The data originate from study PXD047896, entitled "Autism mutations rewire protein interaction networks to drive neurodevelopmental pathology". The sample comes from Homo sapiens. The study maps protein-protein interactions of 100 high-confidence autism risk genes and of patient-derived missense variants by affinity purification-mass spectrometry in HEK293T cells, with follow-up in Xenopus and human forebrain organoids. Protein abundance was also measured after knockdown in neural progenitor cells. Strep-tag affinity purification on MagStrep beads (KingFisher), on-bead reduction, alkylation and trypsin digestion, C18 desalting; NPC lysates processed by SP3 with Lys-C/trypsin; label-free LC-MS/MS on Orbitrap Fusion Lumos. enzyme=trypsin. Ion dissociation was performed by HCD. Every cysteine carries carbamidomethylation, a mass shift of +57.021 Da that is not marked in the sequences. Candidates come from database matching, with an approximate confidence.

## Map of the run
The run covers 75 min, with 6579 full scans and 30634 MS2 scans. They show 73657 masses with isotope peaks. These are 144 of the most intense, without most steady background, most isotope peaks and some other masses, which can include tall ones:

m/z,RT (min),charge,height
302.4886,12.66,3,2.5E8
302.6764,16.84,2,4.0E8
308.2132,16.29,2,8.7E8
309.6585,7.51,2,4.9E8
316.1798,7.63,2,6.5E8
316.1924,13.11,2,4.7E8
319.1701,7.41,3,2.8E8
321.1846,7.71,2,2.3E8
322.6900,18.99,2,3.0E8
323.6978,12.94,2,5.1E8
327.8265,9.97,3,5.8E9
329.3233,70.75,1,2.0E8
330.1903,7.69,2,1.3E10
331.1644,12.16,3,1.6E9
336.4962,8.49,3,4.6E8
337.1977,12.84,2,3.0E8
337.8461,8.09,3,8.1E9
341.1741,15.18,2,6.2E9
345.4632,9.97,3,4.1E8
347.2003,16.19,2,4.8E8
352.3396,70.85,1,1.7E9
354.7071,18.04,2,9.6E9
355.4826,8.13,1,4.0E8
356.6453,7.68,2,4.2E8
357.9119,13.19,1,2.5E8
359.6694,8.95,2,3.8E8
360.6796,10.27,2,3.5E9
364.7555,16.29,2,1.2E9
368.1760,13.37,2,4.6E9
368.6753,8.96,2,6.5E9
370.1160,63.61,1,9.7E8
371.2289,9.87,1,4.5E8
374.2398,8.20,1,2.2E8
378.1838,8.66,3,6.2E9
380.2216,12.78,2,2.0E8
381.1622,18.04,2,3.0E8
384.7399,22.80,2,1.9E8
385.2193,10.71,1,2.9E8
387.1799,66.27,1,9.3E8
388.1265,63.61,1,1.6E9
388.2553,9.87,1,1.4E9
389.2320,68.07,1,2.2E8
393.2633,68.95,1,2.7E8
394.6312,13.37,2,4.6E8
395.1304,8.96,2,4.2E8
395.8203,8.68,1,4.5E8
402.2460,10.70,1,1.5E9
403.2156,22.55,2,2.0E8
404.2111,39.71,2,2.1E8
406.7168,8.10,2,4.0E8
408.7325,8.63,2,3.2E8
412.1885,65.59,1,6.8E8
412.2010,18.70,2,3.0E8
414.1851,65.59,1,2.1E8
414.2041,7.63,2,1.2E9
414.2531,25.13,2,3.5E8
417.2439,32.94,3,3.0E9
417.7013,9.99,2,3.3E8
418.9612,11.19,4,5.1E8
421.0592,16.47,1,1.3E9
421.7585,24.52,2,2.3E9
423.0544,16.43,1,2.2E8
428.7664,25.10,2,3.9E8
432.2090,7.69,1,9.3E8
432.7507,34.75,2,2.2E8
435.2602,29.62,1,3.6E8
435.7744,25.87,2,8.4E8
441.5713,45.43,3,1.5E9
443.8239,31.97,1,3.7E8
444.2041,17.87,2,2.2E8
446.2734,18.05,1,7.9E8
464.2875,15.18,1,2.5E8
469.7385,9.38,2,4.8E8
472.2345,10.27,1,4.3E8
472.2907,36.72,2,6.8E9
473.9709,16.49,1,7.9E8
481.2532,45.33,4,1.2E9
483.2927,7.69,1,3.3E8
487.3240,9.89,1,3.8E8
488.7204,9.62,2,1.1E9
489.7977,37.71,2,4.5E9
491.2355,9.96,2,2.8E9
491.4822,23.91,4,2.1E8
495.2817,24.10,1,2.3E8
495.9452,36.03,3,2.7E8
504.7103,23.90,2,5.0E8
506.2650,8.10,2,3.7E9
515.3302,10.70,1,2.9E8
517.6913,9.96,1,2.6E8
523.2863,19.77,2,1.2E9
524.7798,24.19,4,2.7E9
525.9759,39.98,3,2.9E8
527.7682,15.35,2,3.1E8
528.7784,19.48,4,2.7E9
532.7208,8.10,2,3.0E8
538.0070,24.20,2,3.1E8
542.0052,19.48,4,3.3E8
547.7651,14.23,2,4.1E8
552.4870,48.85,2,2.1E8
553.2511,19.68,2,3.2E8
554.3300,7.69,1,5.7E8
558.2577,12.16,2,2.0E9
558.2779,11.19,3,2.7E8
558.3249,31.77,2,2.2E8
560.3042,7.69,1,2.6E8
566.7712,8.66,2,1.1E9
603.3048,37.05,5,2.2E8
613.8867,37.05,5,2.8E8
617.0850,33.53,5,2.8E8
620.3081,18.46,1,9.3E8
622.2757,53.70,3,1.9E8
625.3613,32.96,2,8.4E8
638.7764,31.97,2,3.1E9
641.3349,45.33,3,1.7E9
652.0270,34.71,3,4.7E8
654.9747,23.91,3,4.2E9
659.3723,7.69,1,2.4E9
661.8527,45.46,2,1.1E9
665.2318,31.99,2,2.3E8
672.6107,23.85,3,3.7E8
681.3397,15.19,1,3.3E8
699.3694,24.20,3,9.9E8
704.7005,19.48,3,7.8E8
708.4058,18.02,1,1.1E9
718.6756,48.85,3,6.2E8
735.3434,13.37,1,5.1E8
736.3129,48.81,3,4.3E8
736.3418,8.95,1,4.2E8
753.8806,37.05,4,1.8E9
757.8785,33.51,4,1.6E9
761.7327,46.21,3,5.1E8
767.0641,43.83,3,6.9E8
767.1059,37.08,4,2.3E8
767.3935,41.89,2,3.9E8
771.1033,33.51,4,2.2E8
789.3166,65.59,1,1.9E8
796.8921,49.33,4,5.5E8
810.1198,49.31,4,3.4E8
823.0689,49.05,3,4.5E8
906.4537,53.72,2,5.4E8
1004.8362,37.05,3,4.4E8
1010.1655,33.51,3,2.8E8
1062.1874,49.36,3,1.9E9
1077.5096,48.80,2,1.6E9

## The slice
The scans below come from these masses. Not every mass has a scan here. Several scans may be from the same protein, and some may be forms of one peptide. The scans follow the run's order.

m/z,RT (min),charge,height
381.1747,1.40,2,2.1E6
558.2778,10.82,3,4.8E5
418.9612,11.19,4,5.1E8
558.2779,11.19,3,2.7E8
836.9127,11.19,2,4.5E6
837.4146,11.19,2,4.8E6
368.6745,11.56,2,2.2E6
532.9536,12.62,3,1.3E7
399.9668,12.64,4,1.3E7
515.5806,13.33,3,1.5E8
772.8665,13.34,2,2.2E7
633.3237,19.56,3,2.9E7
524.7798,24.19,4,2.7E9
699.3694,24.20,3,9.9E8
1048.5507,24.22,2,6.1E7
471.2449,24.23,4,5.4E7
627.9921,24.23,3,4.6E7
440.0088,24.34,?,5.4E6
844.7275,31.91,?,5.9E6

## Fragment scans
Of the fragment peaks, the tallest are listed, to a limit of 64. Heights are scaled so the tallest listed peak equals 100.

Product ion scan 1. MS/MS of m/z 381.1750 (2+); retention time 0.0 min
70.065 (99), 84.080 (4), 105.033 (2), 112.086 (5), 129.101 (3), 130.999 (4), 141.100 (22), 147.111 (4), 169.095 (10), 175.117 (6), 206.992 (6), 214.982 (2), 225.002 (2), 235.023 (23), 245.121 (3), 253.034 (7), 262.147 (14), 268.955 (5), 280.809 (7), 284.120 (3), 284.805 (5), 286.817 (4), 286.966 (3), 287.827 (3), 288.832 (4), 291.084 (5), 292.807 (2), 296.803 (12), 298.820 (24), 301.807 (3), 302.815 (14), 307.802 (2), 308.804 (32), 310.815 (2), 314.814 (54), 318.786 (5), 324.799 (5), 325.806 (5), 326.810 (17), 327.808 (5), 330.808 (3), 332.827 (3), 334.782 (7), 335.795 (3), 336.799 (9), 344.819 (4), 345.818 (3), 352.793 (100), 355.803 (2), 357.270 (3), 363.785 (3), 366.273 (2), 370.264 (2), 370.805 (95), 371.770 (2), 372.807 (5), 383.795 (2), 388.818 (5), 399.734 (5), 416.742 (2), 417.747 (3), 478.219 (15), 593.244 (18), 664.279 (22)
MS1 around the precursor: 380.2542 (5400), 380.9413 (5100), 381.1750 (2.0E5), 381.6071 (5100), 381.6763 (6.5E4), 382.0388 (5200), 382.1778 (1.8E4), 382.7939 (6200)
Matched peaks: 175.117 y1 +R | 262.147 y2 +S | 478.219 y4 +SE | 593.244 y5 +D | 664.279 y6 +A | 169.095 b2 +PA | 284.120 b3 +D | 245.121 y2-NH3 | 141.100 a2 | 70.065 imm P | 112.086 imm R-NH3
Top candidate: PADSESR
Match confidence: very likely
Source protein: CUGBP Elav-like family member 4 (CELF4, Q9BZC1) (or a close relative)

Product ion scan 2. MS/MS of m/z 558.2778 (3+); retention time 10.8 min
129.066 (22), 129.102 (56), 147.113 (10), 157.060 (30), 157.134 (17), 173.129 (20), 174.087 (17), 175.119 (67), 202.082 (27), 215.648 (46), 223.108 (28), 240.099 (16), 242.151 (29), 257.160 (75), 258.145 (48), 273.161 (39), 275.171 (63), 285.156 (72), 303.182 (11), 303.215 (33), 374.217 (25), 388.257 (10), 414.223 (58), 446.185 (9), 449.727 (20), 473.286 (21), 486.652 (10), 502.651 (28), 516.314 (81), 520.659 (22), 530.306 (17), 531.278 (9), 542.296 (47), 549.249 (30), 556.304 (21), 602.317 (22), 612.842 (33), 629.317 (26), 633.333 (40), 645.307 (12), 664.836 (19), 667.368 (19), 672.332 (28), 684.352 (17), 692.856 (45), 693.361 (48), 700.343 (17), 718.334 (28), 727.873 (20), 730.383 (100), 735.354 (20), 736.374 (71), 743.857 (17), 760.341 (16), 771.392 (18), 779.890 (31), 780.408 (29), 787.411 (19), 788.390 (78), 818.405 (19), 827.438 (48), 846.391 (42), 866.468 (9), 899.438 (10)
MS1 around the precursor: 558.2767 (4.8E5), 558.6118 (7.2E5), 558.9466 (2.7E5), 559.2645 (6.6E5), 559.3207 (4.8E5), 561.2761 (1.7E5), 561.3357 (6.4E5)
Matched peaks: 147.113 y1 +K | 303.215 y2 +R | 633.333 y5 +SQD | 730.383 y6 +P | 827.438 y7 +P | 414.223 y7++ | 556.304 y9++ +RQ | 612.842 y10++ +L | 692.856 y11++ +C | 736.374 y12++ +S | 779.890 y13++ +S | 202.082 b3 +GGS | 718.334 b7 | 846.391 b8 +Q | 129.102 y1-H2O | 684.352 y11-NH3++ | 727.873 y12-NH3++ | 174.087 a3 | 693.361 y11++ 13C
Top candidate: GGSSCLRQPPSQDRK
Match confidence: near certain
Source protein: CUGBP Elav-like family member 4 (CELF4, Q9BZC1)

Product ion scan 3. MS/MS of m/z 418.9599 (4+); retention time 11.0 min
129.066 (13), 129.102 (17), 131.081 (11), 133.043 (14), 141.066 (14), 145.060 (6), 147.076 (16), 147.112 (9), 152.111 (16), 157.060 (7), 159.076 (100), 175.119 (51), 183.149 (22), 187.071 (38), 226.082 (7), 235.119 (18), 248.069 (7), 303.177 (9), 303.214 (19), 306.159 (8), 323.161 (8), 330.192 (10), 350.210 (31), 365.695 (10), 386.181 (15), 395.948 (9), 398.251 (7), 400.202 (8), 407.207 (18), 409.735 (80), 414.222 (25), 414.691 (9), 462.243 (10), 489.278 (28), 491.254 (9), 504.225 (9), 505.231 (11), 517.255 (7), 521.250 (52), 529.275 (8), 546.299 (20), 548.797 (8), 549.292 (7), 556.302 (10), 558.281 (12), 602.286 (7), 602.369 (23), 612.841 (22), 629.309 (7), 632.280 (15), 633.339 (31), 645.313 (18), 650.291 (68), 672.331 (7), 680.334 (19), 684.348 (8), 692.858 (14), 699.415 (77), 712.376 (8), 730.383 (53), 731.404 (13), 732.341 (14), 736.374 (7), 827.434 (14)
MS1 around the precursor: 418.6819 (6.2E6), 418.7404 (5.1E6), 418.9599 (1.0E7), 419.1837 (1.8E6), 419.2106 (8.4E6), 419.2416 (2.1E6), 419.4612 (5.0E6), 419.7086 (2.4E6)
Same neutral mass as scan 2, at another charge and at about the same time. Shared peaks include that scan's y2, y6, y7, y7++, y9++, y10++, y11++ and y12++.
Matched peaks: 147.112 y1 +K | 303.214 y2 +R | 152.111 y2++ | 546.299 y4 +QD | 730.383 y6 +PS | 365.695 y6++ | 827.434 y7 +P | 414.222 y7++ | 556.302 y9++ +RQ | 612.841 y10++ +L | 692.858 y11++ +C | 462.243 y11+++ | 736.374 y12++ +S | 491.254 y12+++ | 129.102 y1-H2O | 529.275 y4-NH3 | 712.376 y6-H2O | 684.348 y11-NH3++ | 414.691 b8-H2O++ | 558.281 parent+++ | 398.251 int LRQ | 517.255 int SCLR | 133.043 imm C(cam)
Top candidate: GGSSCLRQPPSQDRK
Match confidence: near certain
Source protein: CUGBP Elav-like family member 4 (CELF4, Q9BZC1)

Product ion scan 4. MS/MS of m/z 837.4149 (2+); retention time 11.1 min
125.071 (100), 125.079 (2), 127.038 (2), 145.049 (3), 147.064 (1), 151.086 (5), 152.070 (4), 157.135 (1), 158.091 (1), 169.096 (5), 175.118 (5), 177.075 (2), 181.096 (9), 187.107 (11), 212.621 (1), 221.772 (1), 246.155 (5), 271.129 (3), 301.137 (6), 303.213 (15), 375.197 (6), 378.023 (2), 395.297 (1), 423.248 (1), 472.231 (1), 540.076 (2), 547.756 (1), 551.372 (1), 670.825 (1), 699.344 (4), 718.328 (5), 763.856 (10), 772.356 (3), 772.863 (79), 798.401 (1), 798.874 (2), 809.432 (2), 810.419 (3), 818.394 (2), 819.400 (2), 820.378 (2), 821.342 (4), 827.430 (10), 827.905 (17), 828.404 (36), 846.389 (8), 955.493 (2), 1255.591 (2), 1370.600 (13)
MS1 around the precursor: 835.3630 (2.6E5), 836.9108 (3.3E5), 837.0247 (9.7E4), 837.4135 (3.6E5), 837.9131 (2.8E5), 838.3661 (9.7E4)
Matched peaks: 303.213 y2 +RK | 827.430 y7 | 955.493 y8 +Q | 718.328 b7 | 846.389 b8 +Q | 472.231 b9++ +P | 1255.591 b12 +PSQ | 1370.600 b13 +D | 763.856 b14++ +R | 809.432 y7-H2O | 810.419 y7-NH3 | 818.394 a8 | 827.905 parent-H2O++ | 828.404 parent-NH3++ | 819.400 a8 13C
Top candidate: GGSSCLRQPPSQDRK with an M+1 precursor
Match confidence: very likely
Source protein: CUGBP Elav-like family member 4 (CELF4, Q9BZC1)

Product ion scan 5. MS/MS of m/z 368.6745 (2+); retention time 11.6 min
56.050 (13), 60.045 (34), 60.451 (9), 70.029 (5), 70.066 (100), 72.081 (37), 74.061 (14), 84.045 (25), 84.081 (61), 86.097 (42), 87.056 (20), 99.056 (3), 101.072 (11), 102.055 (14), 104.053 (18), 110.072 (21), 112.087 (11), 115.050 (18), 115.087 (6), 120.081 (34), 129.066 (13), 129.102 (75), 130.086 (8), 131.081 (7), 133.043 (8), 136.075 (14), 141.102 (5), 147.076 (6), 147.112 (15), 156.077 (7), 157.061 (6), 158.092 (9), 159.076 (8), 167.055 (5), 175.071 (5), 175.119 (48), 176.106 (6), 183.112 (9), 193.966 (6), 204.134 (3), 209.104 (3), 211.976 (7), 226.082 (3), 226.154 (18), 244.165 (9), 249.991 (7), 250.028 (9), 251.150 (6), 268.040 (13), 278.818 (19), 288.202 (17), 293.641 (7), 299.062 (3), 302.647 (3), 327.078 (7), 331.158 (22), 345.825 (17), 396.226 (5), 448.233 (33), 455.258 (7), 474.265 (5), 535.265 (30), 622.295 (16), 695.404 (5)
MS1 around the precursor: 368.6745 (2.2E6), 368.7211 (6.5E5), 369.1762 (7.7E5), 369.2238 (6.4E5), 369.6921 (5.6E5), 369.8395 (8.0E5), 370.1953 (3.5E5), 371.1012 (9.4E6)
Matched peaks: 175.119 y1 +R | 288.202 y2 +L | 448.233 y3 +C | 535.265 y4 +S | 622.295 y5 +S | 115.050 b2 +GG | 158.092 y1-NH3 | 302.647 y5-H2O++ | 331.158 y6-H2O++ | 87.056 a2 | 60.045 imm S | 86.097 imm L/I | 112.087 imm R-NH3 | 133.043 imm C(cam)
Top candidate: GGSSCLR
Match confidence: near certain
Source protein: CUGBP Elav-like family member 4 (CELF4, Q9BZC1)

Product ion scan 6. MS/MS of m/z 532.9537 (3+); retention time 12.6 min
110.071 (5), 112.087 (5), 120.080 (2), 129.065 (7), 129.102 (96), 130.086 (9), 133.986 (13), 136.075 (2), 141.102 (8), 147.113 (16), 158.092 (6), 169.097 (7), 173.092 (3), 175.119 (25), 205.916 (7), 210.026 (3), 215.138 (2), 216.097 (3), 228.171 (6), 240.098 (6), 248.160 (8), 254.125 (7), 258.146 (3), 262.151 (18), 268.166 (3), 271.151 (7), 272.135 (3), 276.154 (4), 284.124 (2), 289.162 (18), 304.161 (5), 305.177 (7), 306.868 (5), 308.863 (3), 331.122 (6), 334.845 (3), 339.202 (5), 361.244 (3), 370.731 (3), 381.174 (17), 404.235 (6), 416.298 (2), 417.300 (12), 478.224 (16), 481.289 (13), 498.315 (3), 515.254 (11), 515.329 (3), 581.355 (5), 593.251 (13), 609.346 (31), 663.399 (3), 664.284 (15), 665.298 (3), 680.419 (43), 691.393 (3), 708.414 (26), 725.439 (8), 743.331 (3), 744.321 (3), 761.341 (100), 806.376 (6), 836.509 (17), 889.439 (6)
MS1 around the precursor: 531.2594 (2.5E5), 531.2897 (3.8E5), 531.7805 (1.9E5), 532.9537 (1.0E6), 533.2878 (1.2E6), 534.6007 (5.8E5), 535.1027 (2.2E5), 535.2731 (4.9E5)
Against scan 1, the neutral mass is about 835.50 Da heavier. The peaks in common include that scan's y1, y2, y4, y5 and y6.
Matched peaks: 175.119 y1 +R | 262.151 y2 +S | 478.224 y4 +SE | 593.251 y5 +D | 664.284 y6 +A | 761.341 y7 +P | 381.174 y7++ | 889.439 y8 +K | 271.151 b2 +NR | 481.289 b4 +PI | 609.346 b5 +Q | 305.177 b5++ | 708.414 b6 +V | 836.509 b7 +K | 158.092 y1-NH3 | 743.331 y7-H2O | 744.321 y7-NH3 | 254.125 b2-NH3 | 691.393 b6-NH3 | 581.355 a5 | 680.419 a6 | 141.102 int PA-CO | 169.097 int PA | 228.171 int VK | 284.124 int PAD | 339.202 int PIQ | 112.087 imm R-NH3
Top candidate: NRPIQVKPADSESR
Match confidence: near certain
Source protein: CUGBP Elav-like family member 4 (CELF4, Q9BZC1) (or a close relative)

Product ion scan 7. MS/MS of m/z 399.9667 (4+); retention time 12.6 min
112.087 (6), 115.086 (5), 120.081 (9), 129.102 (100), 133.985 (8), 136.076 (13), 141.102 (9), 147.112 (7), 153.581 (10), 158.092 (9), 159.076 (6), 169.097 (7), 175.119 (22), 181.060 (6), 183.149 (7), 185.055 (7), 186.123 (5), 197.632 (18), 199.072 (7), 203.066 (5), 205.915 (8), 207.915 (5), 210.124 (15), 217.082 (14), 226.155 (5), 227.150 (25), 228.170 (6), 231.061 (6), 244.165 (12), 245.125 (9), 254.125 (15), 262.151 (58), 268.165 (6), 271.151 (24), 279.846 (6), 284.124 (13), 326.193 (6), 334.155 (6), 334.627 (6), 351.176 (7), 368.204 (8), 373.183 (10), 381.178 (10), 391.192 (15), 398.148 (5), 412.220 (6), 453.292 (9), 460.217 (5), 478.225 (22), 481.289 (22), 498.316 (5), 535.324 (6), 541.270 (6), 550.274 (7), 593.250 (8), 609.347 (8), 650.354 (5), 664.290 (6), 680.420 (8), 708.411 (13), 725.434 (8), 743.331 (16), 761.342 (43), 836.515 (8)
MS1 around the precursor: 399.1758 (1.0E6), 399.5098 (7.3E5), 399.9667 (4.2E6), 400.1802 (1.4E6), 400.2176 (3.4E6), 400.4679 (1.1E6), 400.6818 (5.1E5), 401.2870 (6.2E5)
Same neutral mass as scan 6, at another charge and at about the same time. Shared peaks include that scan's b7, y1, y2, y4, y5, y6, y7 and y7++.
Matched peaks: 175.119 y1 +R | 262.151 y2 +S | 391.192 y3 +E | 478.225 y4 +S | 593.250 y5 +D | 664.290 y6 +A | 761.342 y7 +P | 381.178 y7++ | 271.151 b2 +NR | 368.204 b3 +P | 481.289 b4 +I | 609.347 b5 +Q | 708.411 b6 +V | 836.515 b7 +K | 158.092 y1-NH3 | 245.125 y2-NH3 | 373.183 y3-H2O | 460.217 y4-H2O | 743.331 y7-H2O | 550.274 y10-NH3++ | 254.125 b2-NH3 | 351.176 b3-NH3 | 453.292 a4 | 680.420 a6 | 141.102 int PA-CO | 169.097 int PA | 185.055 int DS-H2O | 199.072 int SE-H2O | 203.066 int DS | 217.082 int SE | 226.155 int KP | 228.170 int VK | 284.124 int PAD | 412.220 int KPAD | 112.087 imm R-NH3
Top candidate: NRPIQVKPADSESR
Match confidence: near certain
Source protein: CUGBP Elav-like family member 4 (CELF4, Q9BZC1) (or a close relative)

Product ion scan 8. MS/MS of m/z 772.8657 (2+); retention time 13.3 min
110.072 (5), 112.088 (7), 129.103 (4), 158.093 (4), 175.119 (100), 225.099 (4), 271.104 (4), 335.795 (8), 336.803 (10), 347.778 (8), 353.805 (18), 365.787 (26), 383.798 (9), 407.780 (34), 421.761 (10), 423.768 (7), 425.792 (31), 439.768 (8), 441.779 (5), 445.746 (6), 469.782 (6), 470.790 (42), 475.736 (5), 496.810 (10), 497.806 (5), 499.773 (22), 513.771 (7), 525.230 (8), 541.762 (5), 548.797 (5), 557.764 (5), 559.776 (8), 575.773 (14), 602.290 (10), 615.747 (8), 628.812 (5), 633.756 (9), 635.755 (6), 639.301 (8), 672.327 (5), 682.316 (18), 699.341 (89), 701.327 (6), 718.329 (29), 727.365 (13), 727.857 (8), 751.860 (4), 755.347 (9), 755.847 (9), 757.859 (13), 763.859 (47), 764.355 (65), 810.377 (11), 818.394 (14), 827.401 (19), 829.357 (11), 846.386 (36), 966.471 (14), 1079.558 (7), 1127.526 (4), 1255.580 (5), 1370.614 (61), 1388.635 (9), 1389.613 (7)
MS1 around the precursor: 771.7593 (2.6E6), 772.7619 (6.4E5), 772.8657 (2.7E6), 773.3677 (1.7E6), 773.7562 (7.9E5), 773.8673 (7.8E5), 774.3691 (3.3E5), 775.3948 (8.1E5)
Relative to scan 3, this peptide measures about 128.09 Da lighter. Shifted by that mass, divided by the ion's charge: scan 3's y2 to 175.119 (y1 here), y6 to 602.290 (y5 here), y7 to 699.341 (y6 here), y10++ to 548.797 (y9++ here), y11++ to 628.812 (y10++ here).
Matched peaks: 175.119 y1 +R | 602.290 y5 | 699.341 y6 +P | 827.401 y7 +Q | 548.797 y9++ +LR | 628.812 y10++ +C | 672.327 y11++ +S | 718.329 b7 | 846.386 b8 +Q | 1127.526 b11 +PPS | 1255.580 b12 +Q | 1370.614 b13 +D | 158.093 y1-NH3 | 682.316 y6-NH3 | 810.377 y7-NH3 | 966.471 y8-NH3 | 1079.558 y9-NH3 | 271.104 b4-H2O | 829.357 b8-NH3 | 818.394 a8 | 763.859 parent-H2O++ | 764.355 parent-NH3++ | 525.230 int PPSQD | 112.088 imm R-NH3
Top candidate: GGSSCLRQPPSQDR
Match confidence: near certain
Source protein: CUGBP Elav-like family member 4 (CELF4, Q9BZC1)

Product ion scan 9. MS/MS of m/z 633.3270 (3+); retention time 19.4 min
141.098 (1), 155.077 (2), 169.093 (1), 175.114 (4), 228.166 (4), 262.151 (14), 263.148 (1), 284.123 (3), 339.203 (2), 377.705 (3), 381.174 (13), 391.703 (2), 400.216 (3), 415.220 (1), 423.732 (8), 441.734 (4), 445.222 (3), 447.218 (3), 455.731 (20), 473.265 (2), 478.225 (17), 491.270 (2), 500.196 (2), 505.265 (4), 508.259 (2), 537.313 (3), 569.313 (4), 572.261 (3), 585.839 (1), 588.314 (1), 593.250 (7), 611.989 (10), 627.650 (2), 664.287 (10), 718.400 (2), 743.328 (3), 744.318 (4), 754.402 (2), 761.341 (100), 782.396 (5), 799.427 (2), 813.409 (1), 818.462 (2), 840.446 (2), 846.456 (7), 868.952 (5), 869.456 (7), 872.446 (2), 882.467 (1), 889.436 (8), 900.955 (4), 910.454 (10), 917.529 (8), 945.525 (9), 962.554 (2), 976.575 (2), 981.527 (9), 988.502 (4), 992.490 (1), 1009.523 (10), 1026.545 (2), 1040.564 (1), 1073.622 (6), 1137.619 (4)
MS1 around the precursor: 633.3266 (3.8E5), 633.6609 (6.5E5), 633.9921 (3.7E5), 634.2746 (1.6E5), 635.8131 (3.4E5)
Compared with scan 6, the neutral mass is about 301.12 Da heavier. Shared peaks include scan 6's y2, y4, y5, y6, y7, y7++ and y8. Shifted by that mass, divided by the ion's charge: that scan's b2 to 572.261 (b5 here), b4 to 782.396 (b7 here), b5 to 910.454 (b8 here), b5++ to 455.731 (b8++ here), b6 to 1009.523 (b9 here).
Matched peaks: 262.151 y2 +SR | 478.225 y4 +SE | 593.250 y5 +D | 664.287 y6 +A | 761.341 y7 +P | 381.174 y7++ | 889.436 y8 +K | 445.222 y8++ | 988.502 y9 +V | 872.446 y15++ | 900.955 y16++ +G | 572.261 b5 | 782.396 b7 +PI | 391.703 b7++ | 910.454 b8 +Q | 455.731 b8++ | 1009.523 b9 +V | 505.265 b9++ | 1137.619 b10 +K | 569.313 b10++ | 743.328 y7-H2O | 744.318 y7-NH3 | 840.446 y15-CH4SO++ | 868.952 y16-CH4SO++ | 508.259 b5-CH4SO | 718.400 b7-CH4SO | 846.456 b8-CH4SO | 447.218 b8-NH3++ | 945.525 b9-CH4SO | 992.490 b9-NH3 | 1073.622 b10-CH4SO | 754.402 a7 | 981.527 a9 | 611.989 parent-CH4SO+++ | 627.650 parent-NH3+++ | 284.123 int PAD | 339.203 int PIQ | 500.196 int PADSE | 869.456 y16-CH4SO++ 13C
Top candidate: PGM(ox)NRPIQVKPADSESR
Match confidence: very likely
Source protein: CUGBP Elav-like family member 4 (CELF4, Q9BZC1) (or a close relative)

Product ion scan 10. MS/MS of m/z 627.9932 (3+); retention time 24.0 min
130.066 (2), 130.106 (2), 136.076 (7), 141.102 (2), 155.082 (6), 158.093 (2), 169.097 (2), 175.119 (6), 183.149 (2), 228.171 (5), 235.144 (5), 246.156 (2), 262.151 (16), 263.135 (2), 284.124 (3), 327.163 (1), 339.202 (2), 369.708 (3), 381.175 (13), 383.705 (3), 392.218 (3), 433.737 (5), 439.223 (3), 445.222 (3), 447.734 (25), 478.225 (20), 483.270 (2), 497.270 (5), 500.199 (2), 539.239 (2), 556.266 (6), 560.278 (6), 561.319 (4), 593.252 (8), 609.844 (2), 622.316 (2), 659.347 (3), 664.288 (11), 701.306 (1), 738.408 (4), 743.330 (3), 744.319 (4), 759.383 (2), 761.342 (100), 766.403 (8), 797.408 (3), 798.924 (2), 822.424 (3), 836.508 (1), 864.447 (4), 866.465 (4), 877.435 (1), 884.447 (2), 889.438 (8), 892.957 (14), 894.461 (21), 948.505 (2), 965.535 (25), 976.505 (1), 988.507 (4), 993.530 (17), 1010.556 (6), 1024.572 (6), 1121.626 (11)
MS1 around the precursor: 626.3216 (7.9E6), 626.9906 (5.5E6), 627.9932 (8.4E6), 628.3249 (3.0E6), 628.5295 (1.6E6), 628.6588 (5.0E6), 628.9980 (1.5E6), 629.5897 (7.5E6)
Compared with scan 9, this peptide measures about 16.00 Da lighter. Shared peaks include scan 9's y4, y5, y6, y7, y7++, y8, y8++ and y9. Shifted by that mass, divided by the ion's charge: that scan's b5 to 556.266, b7 to 766.403, b7++ to 383.705, b8 to 894.461, b8++ to 447.734.
Matched peaks: 175.119 y1 +R | 262.151 y2 +S | 478.225 y4 +SE | 593.252 y5 +D | 664.288 y6 +A | 761.342 y7 +P | 381.175 y7++ | 889.438 y8 +K | 445.222 y8++ | 988.507 y9 +V | 798.924 y14++ | 864.447 y15++ +M | 892.957 y16++ +G | 155.082 b2 +PG | 556.266 b5 +MNR | 327.163 b6++ +P | 766.403 b7 +I | 383.705 b7++ | 894.461 b8 +Q | 447.734 b8++ | 993.530 b9 +V | 497.270 b9++ | 1121.626 b10 +K | 561.319 b10++ | 609.844 b11++ +P | 158.093 y1-NH3 | 743.330 y7-H2O | 744.319 y7-NH3 | 884.447 y16-NH3++ | 539.239 b5-NH3 | 877.435 b8-NH3 | 439.223 b8-NH3++ | 976.505 b9-NH3 | 738.408 a7 | 866.465 a8 | 965.535 a9 | 622.316 parent-NH3+++ | 141.102 int PA-CO | 169.097 int PA | 228.171 int VK | 284.124 int PAD | 339.202 int PIQ | 500.199 int PADSE
Top candidate: PGMNRPIQVKPADSESR
Match confidence: near certain
Source protein: CUGBP Elav-like family member 4 (CELF4, Q9BZC1) (or a close relative)

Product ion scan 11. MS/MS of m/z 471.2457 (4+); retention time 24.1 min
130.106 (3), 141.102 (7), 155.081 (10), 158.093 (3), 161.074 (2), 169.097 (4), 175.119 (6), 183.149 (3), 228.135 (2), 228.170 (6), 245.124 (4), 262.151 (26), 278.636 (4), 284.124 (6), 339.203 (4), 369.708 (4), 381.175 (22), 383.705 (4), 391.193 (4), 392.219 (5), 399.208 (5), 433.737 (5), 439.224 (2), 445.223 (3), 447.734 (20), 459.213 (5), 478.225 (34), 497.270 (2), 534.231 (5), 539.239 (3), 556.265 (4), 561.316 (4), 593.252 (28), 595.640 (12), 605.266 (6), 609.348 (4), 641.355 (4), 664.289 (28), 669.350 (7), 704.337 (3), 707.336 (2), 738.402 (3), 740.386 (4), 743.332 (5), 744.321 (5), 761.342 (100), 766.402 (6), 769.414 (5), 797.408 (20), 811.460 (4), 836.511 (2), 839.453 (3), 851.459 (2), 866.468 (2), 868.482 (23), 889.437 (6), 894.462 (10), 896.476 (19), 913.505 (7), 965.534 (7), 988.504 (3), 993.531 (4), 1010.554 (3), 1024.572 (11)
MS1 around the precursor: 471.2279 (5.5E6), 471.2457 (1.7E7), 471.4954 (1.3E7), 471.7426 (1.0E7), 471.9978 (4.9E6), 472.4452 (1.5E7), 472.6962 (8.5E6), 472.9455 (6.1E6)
Same neutral mass as scan 10, in a different charge state and at about the same time. Recurring here: that scan's y4, y5, y6, y7, y7++, y8, y8++ and y9.
Matched peaks: 175.119 y1 +R | 262.151 y2 +S | 391.193 y3 +E | 478.225 y4 +S | 593.252 y5 +D | 664.289 y6 +A | 761.342 y7 +P | 381.175 y7++ | 889.437 y8 +K | 445.223 y8++ | 988.504 y9 +V | 595.640 y16+++ | 155.081 b2 +PG | 556.265 b5 +MNR | 278.636 b5++ | 766.402 b7 +PI | 383.705 b7++ | 894.462 b8 +Q | 447.734 b8++ | 993.531 b9 +V | 497.270 b9++ | 561.316 b10++ +K | 158.093 y1-NH3 | 245.124 y2-NH3 | 743.332 y7-H2O | 744.321 y7-NH3 | 539.239 b5-NH3 | 439.224 b8-NH3++ | 866.468 a8 | 965.534 a9 | 141.102 int PA-CO | 169.097 int PA | 228.135 int QV | 228.170 int VK | 284.124 int PAD | 339.203 int PIQ | 459.213 int GMNR
Top candidate: PGMNRPIQVKPADSESR
Match confidence: near certain
Source protein: CUGBP Elav-like family member 4 (CELF4, Q9BZC1) (or a close relative)

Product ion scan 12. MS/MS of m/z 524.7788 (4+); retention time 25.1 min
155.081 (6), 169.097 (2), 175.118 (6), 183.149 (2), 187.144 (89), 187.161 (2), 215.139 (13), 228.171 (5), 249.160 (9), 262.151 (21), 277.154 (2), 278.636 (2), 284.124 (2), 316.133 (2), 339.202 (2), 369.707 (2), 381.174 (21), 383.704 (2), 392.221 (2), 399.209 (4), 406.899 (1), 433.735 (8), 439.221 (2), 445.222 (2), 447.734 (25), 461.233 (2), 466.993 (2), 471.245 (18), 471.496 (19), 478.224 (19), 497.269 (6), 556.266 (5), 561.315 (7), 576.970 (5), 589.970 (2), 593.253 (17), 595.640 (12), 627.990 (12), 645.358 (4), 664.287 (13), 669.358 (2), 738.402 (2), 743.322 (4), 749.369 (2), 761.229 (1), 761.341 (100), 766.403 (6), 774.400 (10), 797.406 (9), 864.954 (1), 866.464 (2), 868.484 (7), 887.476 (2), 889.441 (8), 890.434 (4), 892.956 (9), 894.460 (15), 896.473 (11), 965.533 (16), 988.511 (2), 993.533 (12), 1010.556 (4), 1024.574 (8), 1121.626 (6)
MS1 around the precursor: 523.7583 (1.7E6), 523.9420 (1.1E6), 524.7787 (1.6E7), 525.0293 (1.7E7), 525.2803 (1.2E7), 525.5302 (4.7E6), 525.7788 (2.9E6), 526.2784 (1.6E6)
Against scan 10, this peptide measures about 214.13 Da heavier. Shared peaks include scan 10's y5, y6, y7, y7++, y8, y8++, y9 and y16++.
Matched peaks: 175.118 y1 +R | 262.151 y2 +S | 478.224 y4 +SE | 593.253 y5 +D | 664.287 y6 +A | 761.341 y7 +P | 381.174 y7++ | 889.441 y8 +K | 445.222 y8++ | 988.511 y9 +V | 892.956 y16++ | 595.640 y16+++ | 627.990 y17+++ +P | 471.245 y17++++ | 215.139 b2 +TL | 187.144 a2 | 155.081 int PG | 169.097 int PA | 228.171 int VK | 284.124 int PAD | 339.202 int PIQ | 399.209 int LPGM | 556.266 int PGMNR | 471.496 y17++++ 13C
Top candidate: TLPGMNRPIQVKPADSESR
Match confidence: near certain
Source protein: CUGBP Elav-like family member 4 (CELF4, Q9BZC1) (or a close relative)

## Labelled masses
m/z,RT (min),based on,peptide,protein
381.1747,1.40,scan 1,PADSESR,CELF4 (or a close relative)
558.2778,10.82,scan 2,GGSSCLRQPPSQDRK,CELF4
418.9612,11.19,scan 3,GGSSCLRQPPSQDRK,CELF4
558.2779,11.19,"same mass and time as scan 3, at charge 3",GGSSCLRQPPSQDRK,CELF4
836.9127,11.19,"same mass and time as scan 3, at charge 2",GGSSCLRQPPSQDRK,CELF4
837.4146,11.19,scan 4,GGSSCLRQPPSQDRK with an M+1 precursor,CELF4
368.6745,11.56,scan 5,GGSSCLR,CELF4
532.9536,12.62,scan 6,NRPIQVKPADSESR,CELF4 (or a close relative)
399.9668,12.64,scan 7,NRPIQVKPADSESR,CELF4 (or a close relative)
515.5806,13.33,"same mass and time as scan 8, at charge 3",GGSSCLRQPPSQDR,CELF4
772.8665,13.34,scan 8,GGSSCLRQPPSQDR,CELF4
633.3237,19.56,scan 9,PGM(ox)NRPIQVKPADSESR,CELF4 (or a close relative)
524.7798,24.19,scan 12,TLPGMNRPIQVKPADSESR,CELF4 (or a close relative)
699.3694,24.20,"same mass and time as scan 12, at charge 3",TLPGMNRPIQVKPADSESR,CELF4 (or a close relative)
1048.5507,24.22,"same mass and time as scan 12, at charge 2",TLPGMNRPIQVKPADSESR,CELF4 (or a close relative)
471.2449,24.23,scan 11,PGMNRPIQVKPADSESR,CELF4 (or a close relative)
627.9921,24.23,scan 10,PGMNRPIQVKPADSESR,CELF4 (or a close relative)
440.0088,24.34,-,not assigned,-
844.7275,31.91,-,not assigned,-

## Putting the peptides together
- Scans 1, 2, 3, 4, 5, 6, 7, 8, 9, 10, 11 and 12: 7 peptides of CUGBP Elav-like family member 4 (CELF4, Q9BZC1). These scans cover residues 120-153 of its 486 residues. 4 of the peptides could also come from a close relative.